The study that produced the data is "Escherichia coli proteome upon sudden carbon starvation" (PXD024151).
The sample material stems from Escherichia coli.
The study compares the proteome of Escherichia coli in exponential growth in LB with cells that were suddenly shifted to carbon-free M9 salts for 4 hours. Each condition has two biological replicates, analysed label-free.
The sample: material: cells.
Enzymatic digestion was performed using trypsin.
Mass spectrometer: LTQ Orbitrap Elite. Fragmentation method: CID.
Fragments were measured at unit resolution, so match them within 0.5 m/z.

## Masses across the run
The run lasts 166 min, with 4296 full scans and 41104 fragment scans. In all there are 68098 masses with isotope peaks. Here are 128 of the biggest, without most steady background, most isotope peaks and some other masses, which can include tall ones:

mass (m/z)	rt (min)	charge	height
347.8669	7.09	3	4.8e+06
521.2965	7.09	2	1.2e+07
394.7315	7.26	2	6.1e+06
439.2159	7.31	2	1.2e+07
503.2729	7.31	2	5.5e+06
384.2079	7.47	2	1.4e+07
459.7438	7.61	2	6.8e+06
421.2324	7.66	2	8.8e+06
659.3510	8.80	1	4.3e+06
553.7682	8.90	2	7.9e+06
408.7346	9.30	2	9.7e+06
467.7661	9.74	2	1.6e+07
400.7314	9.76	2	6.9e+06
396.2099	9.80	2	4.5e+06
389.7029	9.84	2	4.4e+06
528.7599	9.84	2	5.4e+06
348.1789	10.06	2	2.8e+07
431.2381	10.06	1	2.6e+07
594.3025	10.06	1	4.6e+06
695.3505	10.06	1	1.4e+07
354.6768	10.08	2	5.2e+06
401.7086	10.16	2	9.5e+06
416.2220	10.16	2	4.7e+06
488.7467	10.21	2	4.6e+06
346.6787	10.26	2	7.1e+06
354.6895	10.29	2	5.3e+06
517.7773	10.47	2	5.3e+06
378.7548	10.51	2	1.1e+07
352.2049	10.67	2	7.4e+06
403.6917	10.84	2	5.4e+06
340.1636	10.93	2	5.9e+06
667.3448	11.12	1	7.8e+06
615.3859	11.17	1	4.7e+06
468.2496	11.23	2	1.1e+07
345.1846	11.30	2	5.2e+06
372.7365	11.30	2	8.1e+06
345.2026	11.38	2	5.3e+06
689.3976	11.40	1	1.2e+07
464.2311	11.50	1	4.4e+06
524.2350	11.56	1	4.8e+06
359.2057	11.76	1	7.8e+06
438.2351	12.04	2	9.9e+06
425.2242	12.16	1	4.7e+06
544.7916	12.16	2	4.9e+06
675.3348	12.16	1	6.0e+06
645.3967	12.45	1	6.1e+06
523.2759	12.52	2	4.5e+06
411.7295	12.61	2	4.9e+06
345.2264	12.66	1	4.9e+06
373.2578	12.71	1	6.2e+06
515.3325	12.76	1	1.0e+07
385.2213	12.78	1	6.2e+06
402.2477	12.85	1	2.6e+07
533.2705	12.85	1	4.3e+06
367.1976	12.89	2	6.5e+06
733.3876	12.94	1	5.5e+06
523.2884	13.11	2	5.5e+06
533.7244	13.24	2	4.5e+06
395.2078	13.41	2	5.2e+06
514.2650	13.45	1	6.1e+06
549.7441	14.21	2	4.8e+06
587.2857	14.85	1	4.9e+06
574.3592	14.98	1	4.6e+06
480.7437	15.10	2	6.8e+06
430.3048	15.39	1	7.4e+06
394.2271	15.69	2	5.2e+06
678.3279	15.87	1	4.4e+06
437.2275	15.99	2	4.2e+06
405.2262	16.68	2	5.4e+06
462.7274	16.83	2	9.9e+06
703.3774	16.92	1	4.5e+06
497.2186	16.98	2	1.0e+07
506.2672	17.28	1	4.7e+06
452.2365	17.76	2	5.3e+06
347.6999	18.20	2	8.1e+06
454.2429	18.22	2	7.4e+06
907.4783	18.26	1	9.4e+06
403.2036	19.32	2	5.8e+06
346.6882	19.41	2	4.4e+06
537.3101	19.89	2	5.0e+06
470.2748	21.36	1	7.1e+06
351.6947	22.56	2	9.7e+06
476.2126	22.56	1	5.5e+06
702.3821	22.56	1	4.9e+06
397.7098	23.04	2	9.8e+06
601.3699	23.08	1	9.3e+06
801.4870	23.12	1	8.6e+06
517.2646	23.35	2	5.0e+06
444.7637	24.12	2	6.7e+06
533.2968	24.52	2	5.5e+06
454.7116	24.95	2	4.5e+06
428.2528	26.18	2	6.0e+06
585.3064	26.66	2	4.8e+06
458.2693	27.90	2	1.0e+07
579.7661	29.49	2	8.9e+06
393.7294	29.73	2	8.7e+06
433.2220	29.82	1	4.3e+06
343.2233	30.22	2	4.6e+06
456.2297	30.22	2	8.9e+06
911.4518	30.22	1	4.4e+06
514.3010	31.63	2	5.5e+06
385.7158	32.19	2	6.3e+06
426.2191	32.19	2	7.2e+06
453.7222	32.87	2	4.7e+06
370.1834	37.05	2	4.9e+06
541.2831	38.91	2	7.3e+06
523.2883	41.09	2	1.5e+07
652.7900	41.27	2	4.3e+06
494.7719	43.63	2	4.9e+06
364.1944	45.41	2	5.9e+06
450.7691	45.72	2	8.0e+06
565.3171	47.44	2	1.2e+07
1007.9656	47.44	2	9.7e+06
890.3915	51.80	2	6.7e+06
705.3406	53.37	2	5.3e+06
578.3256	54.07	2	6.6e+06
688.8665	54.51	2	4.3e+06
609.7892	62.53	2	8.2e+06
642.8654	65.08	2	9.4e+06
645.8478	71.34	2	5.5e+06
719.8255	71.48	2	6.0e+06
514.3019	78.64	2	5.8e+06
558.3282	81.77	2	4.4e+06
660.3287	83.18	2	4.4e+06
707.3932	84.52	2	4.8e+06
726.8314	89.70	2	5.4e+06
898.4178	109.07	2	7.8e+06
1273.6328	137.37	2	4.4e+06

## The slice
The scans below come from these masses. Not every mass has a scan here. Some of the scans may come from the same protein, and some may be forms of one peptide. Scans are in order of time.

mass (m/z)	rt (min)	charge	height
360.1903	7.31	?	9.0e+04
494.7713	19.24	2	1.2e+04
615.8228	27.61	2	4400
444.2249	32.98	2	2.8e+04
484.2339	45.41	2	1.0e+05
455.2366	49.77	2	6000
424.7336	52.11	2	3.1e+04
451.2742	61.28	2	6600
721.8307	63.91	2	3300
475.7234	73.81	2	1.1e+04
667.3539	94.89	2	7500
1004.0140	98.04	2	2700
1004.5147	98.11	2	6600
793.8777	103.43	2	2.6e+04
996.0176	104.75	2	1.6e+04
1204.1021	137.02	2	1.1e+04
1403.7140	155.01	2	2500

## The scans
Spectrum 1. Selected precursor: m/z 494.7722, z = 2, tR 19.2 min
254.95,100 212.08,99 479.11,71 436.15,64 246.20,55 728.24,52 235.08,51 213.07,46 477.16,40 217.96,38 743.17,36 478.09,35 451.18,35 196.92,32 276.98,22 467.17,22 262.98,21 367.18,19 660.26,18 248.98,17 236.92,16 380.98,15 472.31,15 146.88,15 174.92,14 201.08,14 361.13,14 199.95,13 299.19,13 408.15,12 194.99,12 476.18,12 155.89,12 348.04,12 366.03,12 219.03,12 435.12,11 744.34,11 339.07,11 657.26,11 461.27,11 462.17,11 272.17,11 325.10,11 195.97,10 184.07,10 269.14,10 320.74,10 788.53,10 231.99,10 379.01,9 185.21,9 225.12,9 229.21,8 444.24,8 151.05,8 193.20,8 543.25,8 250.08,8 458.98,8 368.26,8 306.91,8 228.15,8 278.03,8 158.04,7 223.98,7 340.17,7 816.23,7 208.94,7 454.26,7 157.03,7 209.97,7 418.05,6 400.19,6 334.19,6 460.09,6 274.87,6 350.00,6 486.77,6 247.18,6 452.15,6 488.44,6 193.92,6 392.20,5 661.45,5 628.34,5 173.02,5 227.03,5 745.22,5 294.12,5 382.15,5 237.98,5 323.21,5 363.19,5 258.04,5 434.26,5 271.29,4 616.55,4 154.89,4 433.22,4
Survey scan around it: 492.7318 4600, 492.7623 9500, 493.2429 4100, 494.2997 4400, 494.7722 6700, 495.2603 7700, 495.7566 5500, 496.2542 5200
Putative peptide: AEKALDDVK (probable, 90%)
Source protein: Protein ElaB (elaB, P0AEH7)
Explained peaks: y1 = 146.88 | a2 = 173.02 | b2 = 201.08 | y2-18 = 228.15 | y2 = 246.20 | y3 = 361.13 | b4 = 400.19 | y4 = 476.18 | b6 = 628.34 | y6 = 660.26 | y6 M+1 = 661.45 | b7 = 743.17 | b7 M+1 = 744.34 | y7 = 788.53

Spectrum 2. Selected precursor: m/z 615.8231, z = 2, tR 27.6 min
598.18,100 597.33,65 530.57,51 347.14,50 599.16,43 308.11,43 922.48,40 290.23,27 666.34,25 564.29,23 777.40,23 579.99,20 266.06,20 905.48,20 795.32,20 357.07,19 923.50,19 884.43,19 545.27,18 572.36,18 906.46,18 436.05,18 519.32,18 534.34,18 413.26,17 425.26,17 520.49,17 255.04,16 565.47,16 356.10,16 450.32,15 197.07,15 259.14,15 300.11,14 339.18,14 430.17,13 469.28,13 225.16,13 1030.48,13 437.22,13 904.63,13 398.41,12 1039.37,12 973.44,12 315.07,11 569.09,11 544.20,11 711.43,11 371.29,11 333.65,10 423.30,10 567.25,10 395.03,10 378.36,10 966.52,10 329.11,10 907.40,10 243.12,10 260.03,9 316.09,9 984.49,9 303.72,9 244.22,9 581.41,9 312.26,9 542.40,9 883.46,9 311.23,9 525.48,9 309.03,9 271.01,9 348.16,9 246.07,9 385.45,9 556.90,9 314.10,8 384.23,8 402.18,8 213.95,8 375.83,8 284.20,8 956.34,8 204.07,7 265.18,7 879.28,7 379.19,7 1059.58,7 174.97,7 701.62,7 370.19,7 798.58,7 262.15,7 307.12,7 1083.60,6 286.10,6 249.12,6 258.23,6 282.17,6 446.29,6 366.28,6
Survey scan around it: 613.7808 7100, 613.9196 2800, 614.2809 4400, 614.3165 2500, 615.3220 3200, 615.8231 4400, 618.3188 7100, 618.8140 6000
Putative peptide: AVHQQFGDTVK as its M+1 isotope (secure, 99%)
Source protein: TDP-N-acetylfucosamine:lipid II N-acetylfucosaminyltransferase (wecF, P56258)
Explained peaks: y2 = 246.07 | b3-18 = 290.23 | b3 = 308.11 | y6^2 = 333.65 | y3 = 347.14 | y5 = 519.32 | y9^2 = 530.57 | b5 = 564.29 | y10^2 = 579.99 | y6 = 666.34 | b6 = 711.43 | y7-17 = 777.40 | b8 = 883.46 | y8-17 = 905.48 | y8 = 922.48 | y8 M+1 = 923.50 | b9 = 984.49 | y9 = 1059.58 | b10 = 1083.60

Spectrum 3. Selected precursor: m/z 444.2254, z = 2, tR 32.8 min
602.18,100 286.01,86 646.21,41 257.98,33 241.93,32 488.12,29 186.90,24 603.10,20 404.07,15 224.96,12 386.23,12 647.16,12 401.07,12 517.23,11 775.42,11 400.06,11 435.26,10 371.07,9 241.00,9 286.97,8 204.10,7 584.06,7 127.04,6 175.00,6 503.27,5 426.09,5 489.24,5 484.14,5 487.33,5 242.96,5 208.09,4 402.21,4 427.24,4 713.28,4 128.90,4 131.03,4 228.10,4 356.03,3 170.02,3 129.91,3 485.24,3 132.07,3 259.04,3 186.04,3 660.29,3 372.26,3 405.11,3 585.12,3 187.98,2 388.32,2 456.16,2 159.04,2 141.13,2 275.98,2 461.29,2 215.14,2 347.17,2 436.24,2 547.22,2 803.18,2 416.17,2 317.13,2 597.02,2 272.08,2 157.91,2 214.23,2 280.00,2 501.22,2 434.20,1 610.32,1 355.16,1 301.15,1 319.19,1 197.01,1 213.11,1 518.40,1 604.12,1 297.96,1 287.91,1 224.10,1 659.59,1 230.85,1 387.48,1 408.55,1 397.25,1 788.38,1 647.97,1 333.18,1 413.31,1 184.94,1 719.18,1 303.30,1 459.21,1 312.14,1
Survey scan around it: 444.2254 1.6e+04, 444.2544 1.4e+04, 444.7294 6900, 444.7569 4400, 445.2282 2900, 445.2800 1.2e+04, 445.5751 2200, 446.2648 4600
Putative peptide: VWNSPER (secure, 99%)
Source protein: Glucans biosynthesis glucosyltransferase H (mdoH, P62518)
Explained peaks: immonium W = 159.04 | y1 = 175.00 | a2 = 257.98 | b2 = 286.01 | b3 = 400.06 | y3 = 401.07 | y3 M+1 = 402.21 | precursor-18^2 = 435.26 | y4 = 488.12 | y4 M+1 = 489.24 | y5 = 602.18 | y5 M+1 = 603.10 | b6 = 713.28

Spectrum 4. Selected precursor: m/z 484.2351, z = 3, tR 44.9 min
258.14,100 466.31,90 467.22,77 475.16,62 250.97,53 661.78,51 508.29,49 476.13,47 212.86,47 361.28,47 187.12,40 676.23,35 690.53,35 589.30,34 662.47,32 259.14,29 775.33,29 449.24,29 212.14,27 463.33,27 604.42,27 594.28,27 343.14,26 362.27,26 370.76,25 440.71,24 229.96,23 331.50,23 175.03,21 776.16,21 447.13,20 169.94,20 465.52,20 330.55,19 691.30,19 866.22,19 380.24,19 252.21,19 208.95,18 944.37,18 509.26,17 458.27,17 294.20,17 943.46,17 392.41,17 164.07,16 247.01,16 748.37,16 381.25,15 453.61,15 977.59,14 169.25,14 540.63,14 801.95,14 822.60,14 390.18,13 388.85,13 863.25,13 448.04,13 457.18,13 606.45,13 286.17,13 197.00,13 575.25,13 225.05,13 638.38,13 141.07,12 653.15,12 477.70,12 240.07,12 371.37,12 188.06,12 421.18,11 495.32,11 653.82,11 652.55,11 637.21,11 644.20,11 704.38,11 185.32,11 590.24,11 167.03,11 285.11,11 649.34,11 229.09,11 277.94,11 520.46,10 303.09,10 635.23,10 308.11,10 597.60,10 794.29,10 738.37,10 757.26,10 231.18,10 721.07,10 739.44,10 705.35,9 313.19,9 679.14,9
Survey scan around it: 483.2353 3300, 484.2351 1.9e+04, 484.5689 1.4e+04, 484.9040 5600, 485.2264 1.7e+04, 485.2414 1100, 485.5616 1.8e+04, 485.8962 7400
Putative peptide: AGEIHPAADNNWR (secure, 99%)
Source protein: 2',3'-cyclic-nucleotide 2'-phosphodiesterase/3'-nucleotidase (cpdB, P08331)
Explained peaks: y1 = 175.03 | b3-18 = 240.07 | b3 = 258.14 | y2 = 361.28 | y3 = 475.16 | b5 = 508.29 | b5 M+1 = 509.26 | y4 = 589.30 | y4 M+1 = 590.24 | y10^2 = 597.60 | y11^2 = 661.78 | b7 = 676.23 | y12^2 = 690.53 | y5 = 704.38 | y6 = 775.33 | y8 = 943.46

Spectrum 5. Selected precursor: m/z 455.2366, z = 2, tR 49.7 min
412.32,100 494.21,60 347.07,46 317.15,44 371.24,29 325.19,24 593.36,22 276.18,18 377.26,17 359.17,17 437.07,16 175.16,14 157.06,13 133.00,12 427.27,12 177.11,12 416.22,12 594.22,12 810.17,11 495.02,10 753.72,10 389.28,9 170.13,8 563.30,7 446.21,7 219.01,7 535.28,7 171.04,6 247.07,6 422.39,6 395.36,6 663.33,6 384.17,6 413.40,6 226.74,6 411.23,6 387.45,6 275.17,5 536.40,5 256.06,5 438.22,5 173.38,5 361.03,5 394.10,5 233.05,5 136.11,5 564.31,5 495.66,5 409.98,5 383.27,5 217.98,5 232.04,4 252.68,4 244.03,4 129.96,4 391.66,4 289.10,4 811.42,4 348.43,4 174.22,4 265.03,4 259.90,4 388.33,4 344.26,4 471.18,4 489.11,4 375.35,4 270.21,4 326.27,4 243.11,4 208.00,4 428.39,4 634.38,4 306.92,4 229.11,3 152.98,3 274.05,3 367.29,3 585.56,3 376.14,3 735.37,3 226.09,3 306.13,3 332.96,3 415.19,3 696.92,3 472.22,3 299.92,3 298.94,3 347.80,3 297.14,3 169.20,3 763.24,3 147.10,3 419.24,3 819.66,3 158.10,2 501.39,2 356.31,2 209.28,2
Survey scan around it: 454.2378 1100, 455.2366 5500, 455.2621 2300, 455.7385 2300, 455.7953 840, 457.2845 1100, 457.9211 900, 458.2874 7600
Putative peptide: VGC[Carbamidomethyl]VFATR (secure, 99%)
Source protein: TDP-N-acetylfucosamine:lipid II N-acetylfucosaminyltransferase (wecF, P56258)
Explained peaks: b2 = 157.06 | y1 = 175.16 | y2 = 276.18 | b3 = 317.15 | y3 = 347.07 | y6^2 = 377.26 | b4 = 416.22 | y4 = 494.21 | y4 M+1 = 495.02 | b5 = 563.30 | y5 = 593.36 | y5 M+1 = 594.22 | b6 = 634.38

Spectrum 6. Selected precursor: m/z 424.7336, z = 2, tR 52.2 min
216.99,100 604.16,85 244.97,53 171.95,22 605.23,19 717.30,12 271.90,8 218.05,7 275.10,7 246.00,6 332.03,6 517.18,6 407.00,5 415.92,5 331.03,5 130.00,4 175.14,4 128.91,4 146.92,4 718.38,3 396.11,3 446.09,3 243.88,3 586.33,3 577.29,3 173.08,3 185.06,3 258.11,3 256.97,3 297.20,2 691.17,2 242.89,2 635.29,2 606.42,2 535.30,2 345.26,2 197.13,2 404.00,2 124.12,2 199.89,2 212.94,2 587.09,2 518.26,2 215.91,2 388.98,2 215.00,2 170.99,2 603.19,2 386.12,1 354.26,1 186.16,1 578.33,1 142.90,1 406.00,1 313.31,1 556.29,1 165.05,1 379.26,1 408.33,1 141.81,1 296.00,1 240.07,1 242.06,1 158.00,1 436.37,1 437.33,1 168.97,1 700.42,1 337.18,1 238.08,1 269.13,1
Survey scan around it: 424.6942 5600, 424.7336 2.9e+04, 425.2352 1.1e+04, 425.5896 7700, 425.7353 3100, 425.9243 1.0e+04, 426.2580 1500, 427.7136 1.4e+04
Putative peptide: MLSLEQK (secure, 99%)
Source protein: Chromosome partition protein MukB (mukB, P22523)
Explained peaks: y1-17 = 130.00 | y1 = 146.92 | a2 = 216.99 | b2 = 244.97 | y2-18 = 256.97 | y2-17 = 258.11 | y2 = 275.10 | b3 = 332.03 | y4 = 517.18 | y4 M+1 = 518.26 | y5 = 604.16 | y5 M+1 = 605.23 | y6 = 717.30 | y6 M+1 = 718.38

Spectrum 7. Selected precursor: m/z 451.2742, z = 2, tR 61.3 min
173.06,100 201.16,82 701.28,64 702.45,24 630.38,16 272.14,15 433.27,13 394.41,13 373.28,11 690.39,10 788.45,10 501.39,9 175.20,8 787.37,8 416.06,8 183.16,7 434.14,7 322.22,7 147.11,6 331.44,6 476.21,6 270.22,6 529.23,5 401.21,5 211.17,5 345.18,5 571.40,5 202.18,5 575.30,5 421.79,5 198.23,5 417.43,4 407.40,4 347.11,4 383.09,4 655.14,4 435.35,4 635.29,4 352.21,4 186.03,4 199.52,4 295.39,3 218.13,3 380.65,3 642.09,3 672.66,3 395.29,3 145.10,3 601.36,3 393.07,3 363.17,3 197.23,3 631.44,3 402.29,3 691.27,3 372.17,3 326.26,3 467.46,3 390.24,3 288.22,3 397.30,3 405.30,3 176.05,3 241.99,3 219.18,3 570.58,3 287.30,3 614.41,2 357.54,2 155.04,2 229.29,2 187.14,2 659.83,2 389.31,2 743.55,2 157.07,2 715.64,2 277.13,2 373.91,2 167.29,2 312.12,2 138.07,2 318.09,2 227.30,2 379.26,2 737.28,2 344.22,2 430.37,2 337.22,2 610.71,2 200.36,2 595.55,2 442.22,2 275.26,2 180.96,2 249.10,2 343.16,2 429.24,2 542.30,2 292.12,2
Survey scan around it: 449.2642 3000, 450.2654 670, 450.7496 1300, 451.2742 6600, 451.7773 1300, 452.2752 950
Putative peptide: SLAEAVIAK (secure, 99%)
Source protein: TDP-N-acetylfucosamine:lipid II N-acetylfucosaminyltransferase (wecF, P56258)
Explained peaks: y1 = 147.11 | a2 = 173.06 | b2-18 = 183.16 | b2 = 201.16 | y2 = 218.13 | b3 = 272.14 | a4 = 373.28 | b4 = 401.21 | y4 = 430.37 | y5 = 501.39 | b6 = 571.40 | y6 = 630.38 | y6 M+1 = 631.44 | y7 = 701.28 | y7 M+1 = 702.45

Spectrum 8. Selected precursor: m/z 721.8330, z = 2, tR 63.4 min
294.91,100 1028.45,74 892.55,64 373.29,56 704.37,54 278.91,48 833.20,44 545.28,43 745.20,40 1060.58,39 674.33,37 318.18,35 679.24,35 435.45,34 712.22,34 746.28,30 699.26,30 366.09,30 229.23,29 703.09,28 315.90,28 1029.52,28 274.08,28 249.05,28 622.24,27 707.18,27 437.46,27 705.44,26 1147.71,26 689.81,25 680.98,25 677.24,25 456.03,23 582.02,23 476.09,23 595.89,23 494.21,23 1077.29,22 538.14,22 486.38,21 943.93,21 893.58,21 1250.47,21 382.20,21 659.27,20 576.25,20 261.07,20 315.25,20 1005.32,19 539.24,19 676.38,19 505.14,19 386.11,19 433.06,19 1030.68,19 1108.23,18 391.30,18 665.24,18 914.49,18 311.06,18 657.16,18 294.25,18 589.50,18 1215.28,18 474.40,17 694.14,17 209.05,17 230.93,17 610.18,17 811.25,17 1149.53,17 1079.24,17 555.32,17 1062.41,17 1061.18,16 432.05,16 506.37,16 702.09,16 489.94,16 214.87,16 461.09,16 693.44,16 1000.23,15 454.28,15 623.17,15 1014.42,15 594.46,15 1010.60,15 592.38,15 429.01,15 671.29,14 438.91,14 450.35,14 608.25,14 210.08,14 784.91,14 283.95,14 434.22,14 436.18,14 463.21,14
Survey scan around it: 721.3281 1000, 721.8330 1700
Putative peptide: no confident match

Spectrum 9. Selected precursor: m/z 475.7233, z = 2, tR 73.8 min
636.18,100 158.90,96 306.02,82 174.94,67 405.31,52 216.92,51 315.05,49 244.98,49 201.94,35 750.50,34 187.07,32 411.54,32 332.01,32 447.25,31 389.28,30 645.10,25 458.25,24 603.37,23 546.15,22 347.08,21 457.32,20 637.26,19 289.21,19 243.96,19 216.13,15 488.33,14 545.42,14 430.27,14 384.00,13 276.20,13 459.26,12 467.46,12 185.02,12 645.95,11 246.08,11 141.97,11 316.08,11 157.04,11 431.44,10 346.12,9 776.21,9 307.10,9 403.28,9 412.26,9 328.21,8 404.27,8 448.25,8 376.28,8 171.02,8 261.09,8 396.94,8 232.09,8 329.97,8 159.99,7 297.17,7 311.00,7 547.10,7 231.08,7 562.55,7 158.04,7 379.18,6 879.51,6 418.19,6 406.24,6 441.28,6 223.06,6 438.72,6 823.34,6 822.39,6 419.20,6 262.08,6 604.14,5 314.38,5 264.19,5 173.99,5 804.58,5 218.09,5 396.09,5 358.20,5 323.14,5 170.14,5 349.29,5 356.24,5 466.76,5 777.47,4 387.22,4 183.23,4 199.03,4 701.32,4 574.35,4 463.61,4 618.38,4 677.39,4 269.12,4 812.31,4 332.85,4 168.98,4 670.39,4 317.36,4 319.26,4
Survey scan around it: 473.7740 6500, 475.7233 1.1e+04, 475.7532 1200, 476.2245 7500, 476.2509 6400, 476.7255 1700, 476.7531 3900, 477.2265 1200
Putative peptide: AGWC[Carbamidomethyl]AVMR (secure, 99%)
Source protein: Chromosome partition protein MukB (mukB, P22523)
Explained peaks: y1-18 = 157.04 | immonium W = 158.90 | y1 = 174.94 | y2 = 306.02 | b3 = 315.05 | y3 = 405.31 | y3 M+1 = 406.24 | y6^2 = 411.54 | b5 = 546.15 | b5 M+1 = 547.10 | y5 = 636.18 | y5 M+1 = 637.26 | b6 = 645.10 | b6 M+1 = 645.95 | b7 = 776.21

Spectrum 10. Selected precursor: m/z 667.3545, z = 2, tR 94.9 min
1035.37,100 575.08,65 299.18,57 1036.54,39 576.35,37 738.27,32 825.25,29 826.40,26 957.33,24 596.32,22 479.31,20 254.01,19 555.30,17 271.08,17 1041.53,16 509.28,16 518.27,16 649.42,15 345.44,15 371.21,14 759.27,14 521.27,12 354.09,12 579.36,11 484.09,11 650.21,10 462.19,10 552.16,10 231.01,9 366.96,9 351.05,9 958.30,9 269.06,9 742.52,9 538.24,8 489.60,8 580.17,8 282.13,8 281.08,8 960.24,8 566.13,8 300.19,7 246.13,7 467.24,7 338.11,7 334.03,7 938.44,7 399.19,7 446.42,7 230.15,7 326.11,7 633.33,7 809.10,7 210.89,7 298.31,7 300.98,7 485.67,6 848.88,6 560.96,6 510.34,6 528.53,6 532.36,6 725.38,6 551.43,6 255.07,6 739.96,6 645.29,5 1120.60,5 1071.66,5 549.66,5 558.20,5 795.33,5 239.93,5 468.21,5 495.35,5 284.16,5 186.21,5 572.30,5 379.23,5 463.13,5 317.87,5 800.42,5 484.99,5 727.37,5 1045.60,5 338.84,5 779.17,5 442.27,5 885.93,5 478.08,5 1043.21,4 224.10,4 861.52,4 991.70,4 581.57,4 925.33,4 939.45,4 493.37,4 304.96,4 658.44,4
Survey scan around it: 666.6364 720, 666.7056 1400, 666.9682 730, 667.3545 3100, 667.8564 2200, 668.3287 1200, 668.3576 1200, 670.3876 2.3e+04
Putative peptide: ANLPLSYPMTAR (secure, 99%)
Source protein: Inner membrane protein YejM (yejM, P0AD29)
Explained peaks: y2 = 246.13 | a3 = 271.08 | b3-18 = 281.08 | b3-17 = 282.13 | b3 = 299.18 | b4-17 = 379.23 | y4 = 478.08 | b5 = 509.28 | b5 M+1 = 510.34 | y9^2 = 518.27 | y5-17 = 558.20 | y5 = 575.08 | b6-17 = 579.36 | b6 = 596.32 | y6 = 738.27 | b7 = 759.27 | y7 = 825.25 | y8 = 938.44 | y8 M+1 = 939.45 | y9 = 1035.37 | y9 M+1 = 1036.54

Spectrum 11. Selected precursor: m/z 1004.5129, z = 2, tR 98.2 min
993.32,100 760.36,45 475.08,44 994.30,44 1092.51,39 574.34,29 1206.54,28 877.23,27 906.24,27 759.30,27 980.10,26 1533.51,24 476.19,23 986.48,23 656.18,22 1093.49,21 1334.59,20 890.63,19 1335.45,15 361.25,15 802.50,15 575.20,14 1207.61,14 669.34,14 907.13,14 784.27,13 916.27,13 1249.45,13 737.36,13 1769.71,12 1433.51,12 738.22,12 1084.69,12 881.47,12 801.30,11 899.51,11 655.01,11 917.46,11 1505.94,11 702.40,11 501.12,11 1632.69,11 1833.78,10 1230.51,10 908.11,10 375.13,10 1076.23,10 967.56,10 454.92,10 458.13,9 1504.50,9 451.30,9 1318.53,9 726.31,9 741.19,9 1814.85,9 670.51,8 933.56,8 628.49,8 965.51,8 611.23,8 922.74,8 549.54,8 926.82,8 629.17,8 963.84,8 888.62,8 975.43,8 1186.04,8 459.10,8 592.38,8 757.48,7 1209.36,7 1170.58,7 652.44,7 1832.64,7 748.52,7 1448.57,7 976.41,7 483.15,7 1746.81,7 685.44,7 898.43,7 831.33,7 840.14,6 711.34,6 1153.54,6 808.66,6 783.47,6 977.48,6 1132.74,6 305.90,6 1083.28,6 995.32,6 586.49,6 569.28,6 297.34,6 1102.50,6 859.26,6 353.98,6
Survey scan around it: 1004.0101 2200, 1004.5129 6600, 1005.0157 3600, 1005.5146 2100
Putative peptide: M[Oxidation]LNQGLQN[Deamidated]VSFGQVNSVR (probable, 85%); other (outside chance, 15%)
Source protein: Chromosome partition protein MukB (mukB, P22523)
Explained peaks: y3 = 361.25 | b3 = 375.13 | y4-17 = 458.13 | y4 = 475.08 | y5 = 574.34 | y5 M+1 = 575.20 | b6-18 = 655.01 | b6-17 = 656.18 | y6 = 702.40 | y7-18 = 741.19 | y7 = 759.30 | b7-17 = 784.27 | b7 = 801.30 | b8-18 = 898.43 | y8 = 906.24 | y8 M+1 = 907.13 | b8 = 916.27 | y9-18 = 975.43 | y9 = 993.32 | y9 M+1 = 994.30 | y10 = 1092.51 | y10 M+1 = 1093.49 | b10 = 1102.50 | b11 = 1249.45 | y12-17 = 1318.53 | y13 = 1448.57 | b14 = 1533.51 | b17 = 1833.78

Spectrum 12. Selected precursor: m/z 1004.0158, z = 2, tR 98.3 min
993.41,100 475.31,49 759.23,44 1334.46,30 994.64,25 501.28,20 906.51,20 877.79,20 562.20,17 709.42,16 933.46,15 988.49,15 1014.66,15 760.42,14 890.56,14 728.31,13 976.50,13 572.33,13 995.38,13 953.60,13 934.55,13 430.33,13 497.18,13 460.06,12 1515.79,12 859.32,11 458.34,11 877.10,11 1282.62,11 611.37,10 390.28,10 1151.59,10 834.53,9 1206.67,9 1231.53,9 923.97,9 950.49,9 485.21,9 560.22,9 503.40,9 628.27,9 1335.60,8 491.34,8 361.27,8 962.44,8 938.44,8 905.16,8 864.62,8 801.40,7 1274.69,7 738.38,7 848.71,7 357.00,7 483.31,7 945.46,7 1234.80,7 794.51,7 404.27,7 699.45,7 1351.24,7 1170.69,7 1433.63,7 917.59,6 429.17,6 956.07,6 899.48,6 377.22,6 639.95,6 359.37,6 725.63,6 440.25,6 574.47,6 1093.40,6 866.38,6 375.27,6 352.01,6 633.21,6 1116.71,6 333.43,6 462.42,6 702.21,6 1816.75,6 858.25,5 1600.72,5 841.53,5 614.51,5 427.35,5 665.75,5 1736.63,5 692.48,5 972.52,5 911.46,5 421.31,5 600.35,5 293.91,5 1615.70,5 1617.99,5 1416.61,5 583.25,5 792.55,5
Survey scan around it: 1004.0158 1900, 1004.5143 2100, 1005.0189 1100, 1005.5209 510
Relative to scan 11, this peptide measures about 0.99 Da lighter. The peaks in common include scan 11's b7, y3, y4, y5, y6, y7, y8 and y9.
Putative peptide: M[Oxidation]LNQGLQNVSFGQVNSVR (secure, 99%)
Source protein: Chromosome partition protein MukB (mukB, P22523)
Explained peaks: b3-18 = 357.00 | y3 = 361.27 | b3 = 375.27 | y4 = 475.31 | b4-18 = 485.21 | y9^2 = 497.18 | b4 = 503.40 | b5 = 560.22 | y5 = 574.47 | y6 = 702.21 | y7 = 759.23 | y7 M+1 = 760.42 | b7 = 801.40 | y8 = 906.51 | y9-17 = 976.50 | y9 = 993.41 | b9 = 1014.66 | y11 = 1206.67 | b11-17 = 1231.53 | y12 = 1334.46 | y12 M+1 = 1335.60 | b13-17 = 1416.61 | b13 = 1433.63 | b14-17 = 1515.79 | y15-17 = 1615.70

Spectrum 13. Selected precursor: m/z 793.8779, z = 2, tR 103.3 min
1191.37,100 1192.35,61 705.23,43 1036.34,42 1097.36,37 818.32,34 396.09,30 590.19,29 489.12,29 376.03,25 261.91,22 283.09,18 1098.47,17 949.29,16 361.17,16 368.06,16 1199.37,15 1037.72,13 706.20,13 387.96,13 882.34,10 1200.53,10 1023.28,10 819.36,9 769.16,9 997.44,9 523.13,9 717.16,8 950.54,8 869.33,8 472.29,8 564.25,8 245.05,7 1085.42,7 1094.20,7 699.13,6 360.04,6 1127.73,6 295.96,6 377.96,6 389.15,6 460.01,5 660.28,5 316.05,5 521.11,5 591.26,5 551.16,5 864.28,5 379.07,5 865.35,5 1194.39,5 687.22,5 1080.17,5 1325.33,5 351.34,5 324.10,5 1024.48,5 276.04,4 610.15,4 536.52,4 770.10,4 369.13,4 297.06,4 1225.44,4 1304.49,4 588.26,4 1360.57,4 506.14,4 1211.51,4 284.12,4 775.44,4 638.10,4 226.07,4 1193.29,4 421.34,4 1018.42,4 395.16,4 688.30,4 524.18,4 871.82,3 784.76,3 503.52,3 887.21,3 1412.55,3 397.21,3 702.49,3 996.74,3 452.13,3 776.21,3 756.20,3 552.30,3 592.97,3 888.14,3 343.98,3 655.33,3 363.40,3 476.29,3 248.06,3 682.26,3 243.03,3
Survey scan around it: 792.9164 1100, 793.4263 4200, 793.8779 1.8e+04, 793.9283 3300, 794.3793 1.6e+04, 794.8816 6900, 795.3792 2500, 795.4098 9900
Putative peptide: AGVC[Carbamidomethyl]YSMLDTINSR (secure, 99%)
Source protein: Chromosome partition protein MukB (mukB, P22523)
Explained peaks: y2-17 = 245.05 | y2 = 261.91 | a4 = 360.04 | y3 = 376.03 | b4 = 387.96 | y4 = 489.12 | a5 = 523.13 | b5 = 551.16 | y5 = 590.19 | y5 M+1 = 591.26 | a6 = 610.15 | b6 = 638.10 | y6-18 = 687.22 | y6 = 705.23 | y6 M+1 = 706.20 | b7 = 769.16 | b7 M+1 = 770.10 | precursor-18^2 = 784.76 | y7 = 818.32 | y7 M+1 = 819.36 | b8-18 = 864.28 | b8 = 882.34 | y8 = 949.29 | b9 = 997.44 | y9-18 = 1018.42 | y9 = 1036.34 | y10 = 1199.37 | y10 M+1 = 1200.53 | b11 = 1211.51 | b13 = 1412.55

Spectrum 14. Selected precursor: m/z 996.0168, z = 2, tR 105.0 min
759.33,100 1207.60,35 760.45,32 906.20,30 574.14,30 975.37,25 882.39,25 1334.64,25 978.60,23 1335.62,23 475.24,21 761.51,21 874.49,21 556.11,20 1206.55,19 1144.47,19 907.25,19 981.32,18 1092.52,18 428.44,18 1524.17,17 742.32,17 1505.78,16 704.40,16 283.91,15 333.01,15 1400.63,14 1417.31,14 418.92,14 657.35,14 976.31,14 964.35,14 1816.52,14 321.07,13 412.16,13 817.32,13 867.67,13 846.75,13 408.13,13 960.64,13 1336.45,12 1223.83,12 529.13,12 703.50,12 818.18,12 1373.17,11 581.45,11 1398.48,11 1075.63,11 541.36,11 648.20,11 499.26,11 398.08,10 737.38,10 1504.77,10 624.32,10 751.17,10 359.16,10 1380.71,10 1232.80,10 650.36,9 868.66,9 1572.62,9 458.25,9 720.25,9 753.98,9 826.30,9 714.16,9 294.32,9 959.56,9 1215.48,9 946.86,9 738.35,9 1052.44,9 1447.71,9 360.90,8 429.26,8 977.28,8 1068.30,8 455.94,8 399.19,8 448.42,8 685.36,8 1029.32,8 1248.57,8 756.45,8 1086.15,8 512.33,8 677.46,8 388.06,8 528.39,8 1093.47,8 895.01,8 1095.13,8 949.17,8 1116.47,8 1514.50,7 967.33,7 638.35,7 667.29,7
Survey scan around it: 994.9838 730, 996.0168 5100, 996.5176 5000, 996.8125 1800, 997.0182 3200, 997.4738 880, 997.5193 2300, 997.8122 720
Against scan 12, this peptide measures about 16.00 Da lighter. Shared peaks include scan 12's y4, y5, y7, y11 and y12. Shifted by that mass: scan 12's b3 to 359.16.
Putative peptide: MLNQGLQNVSFGQVNSVR (secure, 99%)
Source protein: Chromosome partition protein MukB (mukB, P22523)
Explained peaks: b3 = 359.16 | y4 = 475.24 | y5 = 574.14 | b6 = 657.35 | y6-17 = 685.36 | y7-17 = 742.32 | y7 = 759.33 | y7 M+1 = 760.45 | b8-17 = 882.39 | b9-17 = 981.32 | y10 = 1092.52 | y10 M+1 = 1093.47 | y11 = 1206.55 | b11-17 = 1215.48 | y12 = 1334.64 | y12 M+1 = 1335.62 | b13-17 = 1400.63 | y13 = 1447.71 | y14 = 1504.77

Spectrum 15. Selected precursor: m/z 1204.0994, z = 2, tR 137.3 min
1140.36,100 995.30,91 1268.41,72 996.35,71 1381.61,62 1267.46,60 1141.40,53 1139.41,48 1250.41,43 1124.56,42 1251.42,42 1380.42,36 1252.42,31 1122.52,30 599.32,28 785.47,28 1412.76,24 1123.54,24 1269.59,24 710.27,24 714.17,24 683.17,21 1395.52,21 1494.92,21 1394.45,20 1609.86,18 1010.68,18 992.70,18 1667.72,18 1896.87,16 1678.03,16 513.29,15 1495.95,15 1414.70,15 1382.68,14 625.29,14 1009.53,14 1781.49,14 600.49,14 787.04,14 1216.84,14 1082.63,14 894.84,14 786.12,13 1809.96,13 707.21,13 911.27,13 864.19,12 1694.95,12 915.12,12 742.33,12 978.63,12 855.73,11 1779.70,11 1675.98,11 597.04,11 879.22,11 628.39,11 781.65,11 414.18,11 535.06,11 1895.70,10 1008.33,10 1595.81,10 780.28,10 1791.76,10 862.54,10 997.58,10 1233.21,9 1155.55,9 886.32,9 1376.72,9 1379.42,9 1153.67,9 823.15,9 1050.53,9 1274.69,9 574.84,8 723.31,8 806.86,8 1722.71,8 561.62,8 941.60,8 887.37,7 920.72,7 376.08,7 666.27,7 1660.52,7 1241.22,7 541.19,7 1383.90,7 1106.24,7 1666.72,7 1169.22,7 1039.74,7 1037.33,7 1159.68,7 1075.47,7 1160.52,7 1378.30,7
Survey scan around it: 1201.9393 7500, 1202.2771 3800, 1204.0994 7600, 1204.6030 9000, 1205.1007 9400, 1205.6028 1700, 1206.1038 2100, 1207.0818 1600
Putative peptide: NSVLVDNGDLIQGSPLADYMSAK (secure, 99%)
Source protein: 2',3'-cyclic-nucleotide 2'-phosphodiesterase/3'-nucleotidase (cpdB, P08331)
Explained peaks: b4 = 414.18 | b5 = 513.29 | y5 = 599.32 | y5 M+1 = 600.49 | b6 = 628.39 | y6 = 714.17 | b7 = 742.33 | a9 = 886.32 | y9 = 995.30 | y9 M+1 = 996.35 | b10-18 = 1009.53 | y10 = 1082.63 | b11-18 or y11-17 = 1122.52 | y11 = 1139.41 | b11 = 1140.36 | b11 M+1 = 1141.40 | b12-18 or y12-17 = 1250.41 | y12 = 1267.46 | b12 = 1268.41 | b12 M+1 = 1269.59 | y13 = 1380.42 | b14-18 = 1394.45 | b14-17 = 1395.52 | b14 = 1412.76 | y17 = 1779.70 | b18-17 = 1791.76

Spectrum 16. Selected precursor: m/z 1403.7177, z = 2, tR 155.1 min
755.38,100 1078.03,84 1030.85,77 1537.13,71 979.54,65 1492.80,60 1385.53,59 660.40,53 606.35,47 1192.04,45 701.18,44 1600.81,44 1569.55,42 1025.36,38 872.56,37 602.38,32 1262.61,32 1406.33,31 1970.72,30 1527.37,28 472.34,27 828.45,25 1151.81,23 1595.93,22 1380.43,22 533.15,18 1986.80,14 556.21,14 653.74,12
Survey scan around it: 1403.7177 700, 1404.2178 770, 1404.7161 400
Putative peptide: no reliable match

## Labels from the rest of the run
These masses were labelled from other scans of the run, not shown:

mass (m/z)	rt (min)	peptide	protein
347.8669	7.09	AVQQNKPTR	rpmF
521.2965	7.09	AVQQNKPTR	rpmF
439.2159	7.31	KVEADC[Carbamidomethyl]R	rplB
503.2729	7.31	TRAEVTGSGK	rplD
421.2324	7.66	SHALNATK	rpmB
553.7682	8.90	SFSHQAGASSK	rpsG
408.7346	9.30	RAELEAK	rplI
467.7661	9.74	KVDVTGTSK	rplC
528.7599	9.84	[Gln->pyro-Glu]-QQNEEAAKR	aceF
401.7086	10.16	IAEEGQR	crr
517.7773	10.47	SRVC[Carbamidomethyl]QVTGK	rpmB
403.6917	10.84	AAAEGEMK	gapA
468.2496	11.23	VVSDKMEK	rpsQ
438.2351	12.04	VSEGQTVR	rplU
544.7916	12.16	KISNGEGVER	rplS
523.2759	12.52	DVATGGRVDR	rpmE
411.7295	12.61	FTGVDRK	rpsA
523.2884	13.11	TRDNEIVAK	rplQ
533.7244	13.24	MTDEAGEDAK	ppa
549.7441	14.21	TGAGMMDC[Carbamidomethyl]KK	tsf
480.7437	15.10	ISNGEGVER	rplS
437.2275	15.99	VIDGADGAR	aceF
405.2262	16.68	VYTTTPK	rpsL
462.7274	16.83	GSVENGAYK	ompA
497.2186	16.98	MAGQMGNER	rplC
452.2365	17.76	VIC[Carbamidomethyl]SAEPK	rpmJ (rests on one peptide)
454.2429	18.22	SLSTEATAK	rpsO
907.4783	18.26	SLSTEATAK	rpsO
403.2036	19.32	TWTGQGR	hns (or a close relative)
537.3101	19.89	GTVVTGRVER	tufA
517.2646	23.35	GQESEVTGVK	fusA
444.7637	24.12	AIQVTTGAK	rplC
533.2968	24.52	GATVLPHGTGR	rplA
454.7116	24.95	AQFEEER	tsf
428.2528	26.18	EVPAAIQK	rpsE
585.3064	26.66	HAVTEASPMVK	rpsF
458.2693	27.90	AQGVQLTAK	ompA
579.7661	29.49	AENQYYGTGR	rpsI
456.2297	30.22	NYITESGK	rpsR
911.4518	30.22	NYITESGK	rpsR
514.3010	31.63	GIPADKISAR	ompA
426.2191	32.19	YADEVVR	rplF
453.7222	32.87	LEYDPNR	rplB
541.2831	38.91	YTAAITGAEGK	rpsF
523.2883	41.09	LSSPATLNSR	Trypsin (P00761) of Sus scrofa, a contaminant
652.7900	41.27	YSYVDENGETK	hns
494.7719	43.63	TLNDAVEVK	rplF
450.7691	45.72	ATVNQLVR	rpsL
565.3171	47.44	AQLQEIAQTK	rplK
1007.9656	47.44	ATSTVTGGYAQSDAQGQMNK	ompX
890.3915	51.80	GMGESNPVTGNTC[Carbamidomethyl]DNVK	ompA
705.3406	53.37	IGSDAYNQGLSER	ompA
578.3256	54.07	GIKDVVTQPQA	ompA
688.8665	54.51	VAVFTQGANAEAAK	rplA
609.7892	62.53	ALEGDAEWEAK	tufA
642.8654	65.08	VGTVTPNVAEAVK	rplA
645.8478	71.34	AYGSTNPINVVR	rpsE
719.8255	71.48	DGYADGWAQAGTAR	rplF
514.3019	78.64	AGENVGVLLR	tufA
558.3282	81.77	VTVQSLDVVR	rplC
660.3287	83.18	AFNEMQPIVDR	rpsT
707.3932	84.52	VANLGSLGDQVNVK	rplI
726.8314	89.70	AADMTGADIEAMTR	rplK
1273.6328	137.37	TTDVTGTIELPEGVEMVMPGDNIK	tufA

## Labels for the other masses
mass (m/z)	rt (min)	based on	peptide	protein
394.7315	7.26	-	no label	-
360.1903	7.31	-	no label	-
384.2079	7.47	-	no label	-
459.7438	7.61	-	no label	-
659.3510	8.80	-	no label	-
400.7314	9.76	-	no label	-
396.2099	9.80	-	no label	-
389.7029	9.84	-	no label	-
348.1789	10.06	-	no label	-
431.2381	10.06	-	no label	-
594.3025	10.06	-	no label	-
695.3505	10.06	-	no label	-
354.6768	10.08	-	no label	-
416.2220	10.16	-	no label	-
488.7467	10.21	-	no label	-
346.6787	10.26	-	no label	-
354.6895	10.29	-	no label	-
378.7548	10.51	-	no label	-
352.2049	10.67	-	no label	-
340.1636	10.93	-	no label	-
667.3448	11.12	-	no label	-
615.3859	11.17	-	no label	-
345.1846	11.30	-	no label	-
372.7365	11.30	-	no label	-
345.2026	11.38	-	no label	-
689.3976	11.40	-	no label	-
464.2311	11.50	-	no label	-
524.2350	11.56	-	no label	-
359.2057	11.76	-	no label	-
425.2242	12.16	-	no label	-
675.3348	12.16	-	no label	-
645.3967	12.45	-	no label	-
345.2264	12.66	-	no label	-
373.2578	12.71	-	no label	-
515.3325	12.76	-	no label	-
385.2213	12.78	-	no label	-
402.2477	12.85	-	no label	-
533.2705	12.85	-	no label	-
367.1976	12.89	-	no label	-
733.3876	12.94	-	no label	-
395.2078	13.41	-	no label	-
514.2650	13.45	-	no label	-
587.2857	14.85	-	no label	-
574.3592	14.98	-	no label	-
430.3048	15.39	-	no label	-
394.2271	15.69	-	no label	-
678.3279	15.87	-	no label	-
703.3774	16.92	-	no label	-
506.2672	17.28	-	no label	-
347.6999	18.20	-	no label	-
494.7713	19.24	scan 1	AEKALDDVK	elaB
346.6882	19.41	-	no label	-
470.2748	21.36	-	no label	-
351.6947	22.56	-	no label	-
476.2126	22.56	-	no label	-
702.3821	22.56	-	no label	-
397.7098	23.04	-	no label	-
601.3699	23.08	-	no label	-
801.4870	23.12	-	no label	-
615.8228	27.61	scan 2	AVHQQFGDTVK as its M+1 isotope	wecF
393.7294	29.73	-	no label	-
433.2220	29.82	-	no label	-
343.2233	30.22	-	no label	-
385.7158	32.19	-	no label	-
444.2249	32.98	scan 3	VWNSPER	mdoH
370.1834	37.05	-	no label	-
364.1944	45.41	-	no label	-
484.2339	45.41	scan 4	AGEIHPAADNNWR	cpdB
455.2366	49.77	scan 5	VGC[Carbamidomethyl]VFATR	wecF
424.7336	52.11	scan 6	MLSLEQK	mukB
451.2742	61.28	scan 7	SLAEAVIAK	wecF
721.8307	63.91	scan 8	no label	-
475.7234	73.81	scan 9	AGWC[Carbamidomethyl]AVMR	mukB
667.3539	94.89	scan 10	ANLPLSYPMTAR	yejM
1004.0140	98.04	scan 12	M[Oxidation]LNQGLQNVSFGQVNSVR	mukB
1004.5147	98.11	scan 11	M[Oxidation]LNQGLQN[Deamidated]VSFGQVNSVR	mukB
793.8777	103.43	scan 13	AGVC[Carbamidomethyl]YSMLDTINSR	mukB
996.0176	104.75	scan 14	MLNQGLQNVSFGQVNSVR	mukB
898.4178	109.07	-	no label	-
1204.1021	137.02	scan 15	NSVLVDNGDLIQGSPLADYMSAK	cpdB
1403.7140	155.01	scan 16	no label	-

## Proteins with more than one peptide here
- Scans 2, 5 and 7: 3 peptides of TDP-N-acetylfucosamine:lipid II N-acetylfucosaminyltransferase (wecF, P56258). These scans cover residues 63-71, 136-143 and 204-214 of its 359 residues.
- Scans 4 and 15: 2 peptides of 2',3'-cyclic-nucleotide 2'-phosphodiesterase/3'-nucleotidase (cpdB, P08331). These scans cover residues 68-90 and 582-594 of its 647 residues.
- Scans 6, 9, 11, 12, 13 and 14: 4 peptides of Chromosome partition protein MukB (mukB, P22523). These scans cover residues 83-96, 458-464, 1115-1122 and 1257-1274 of its 1486 residues.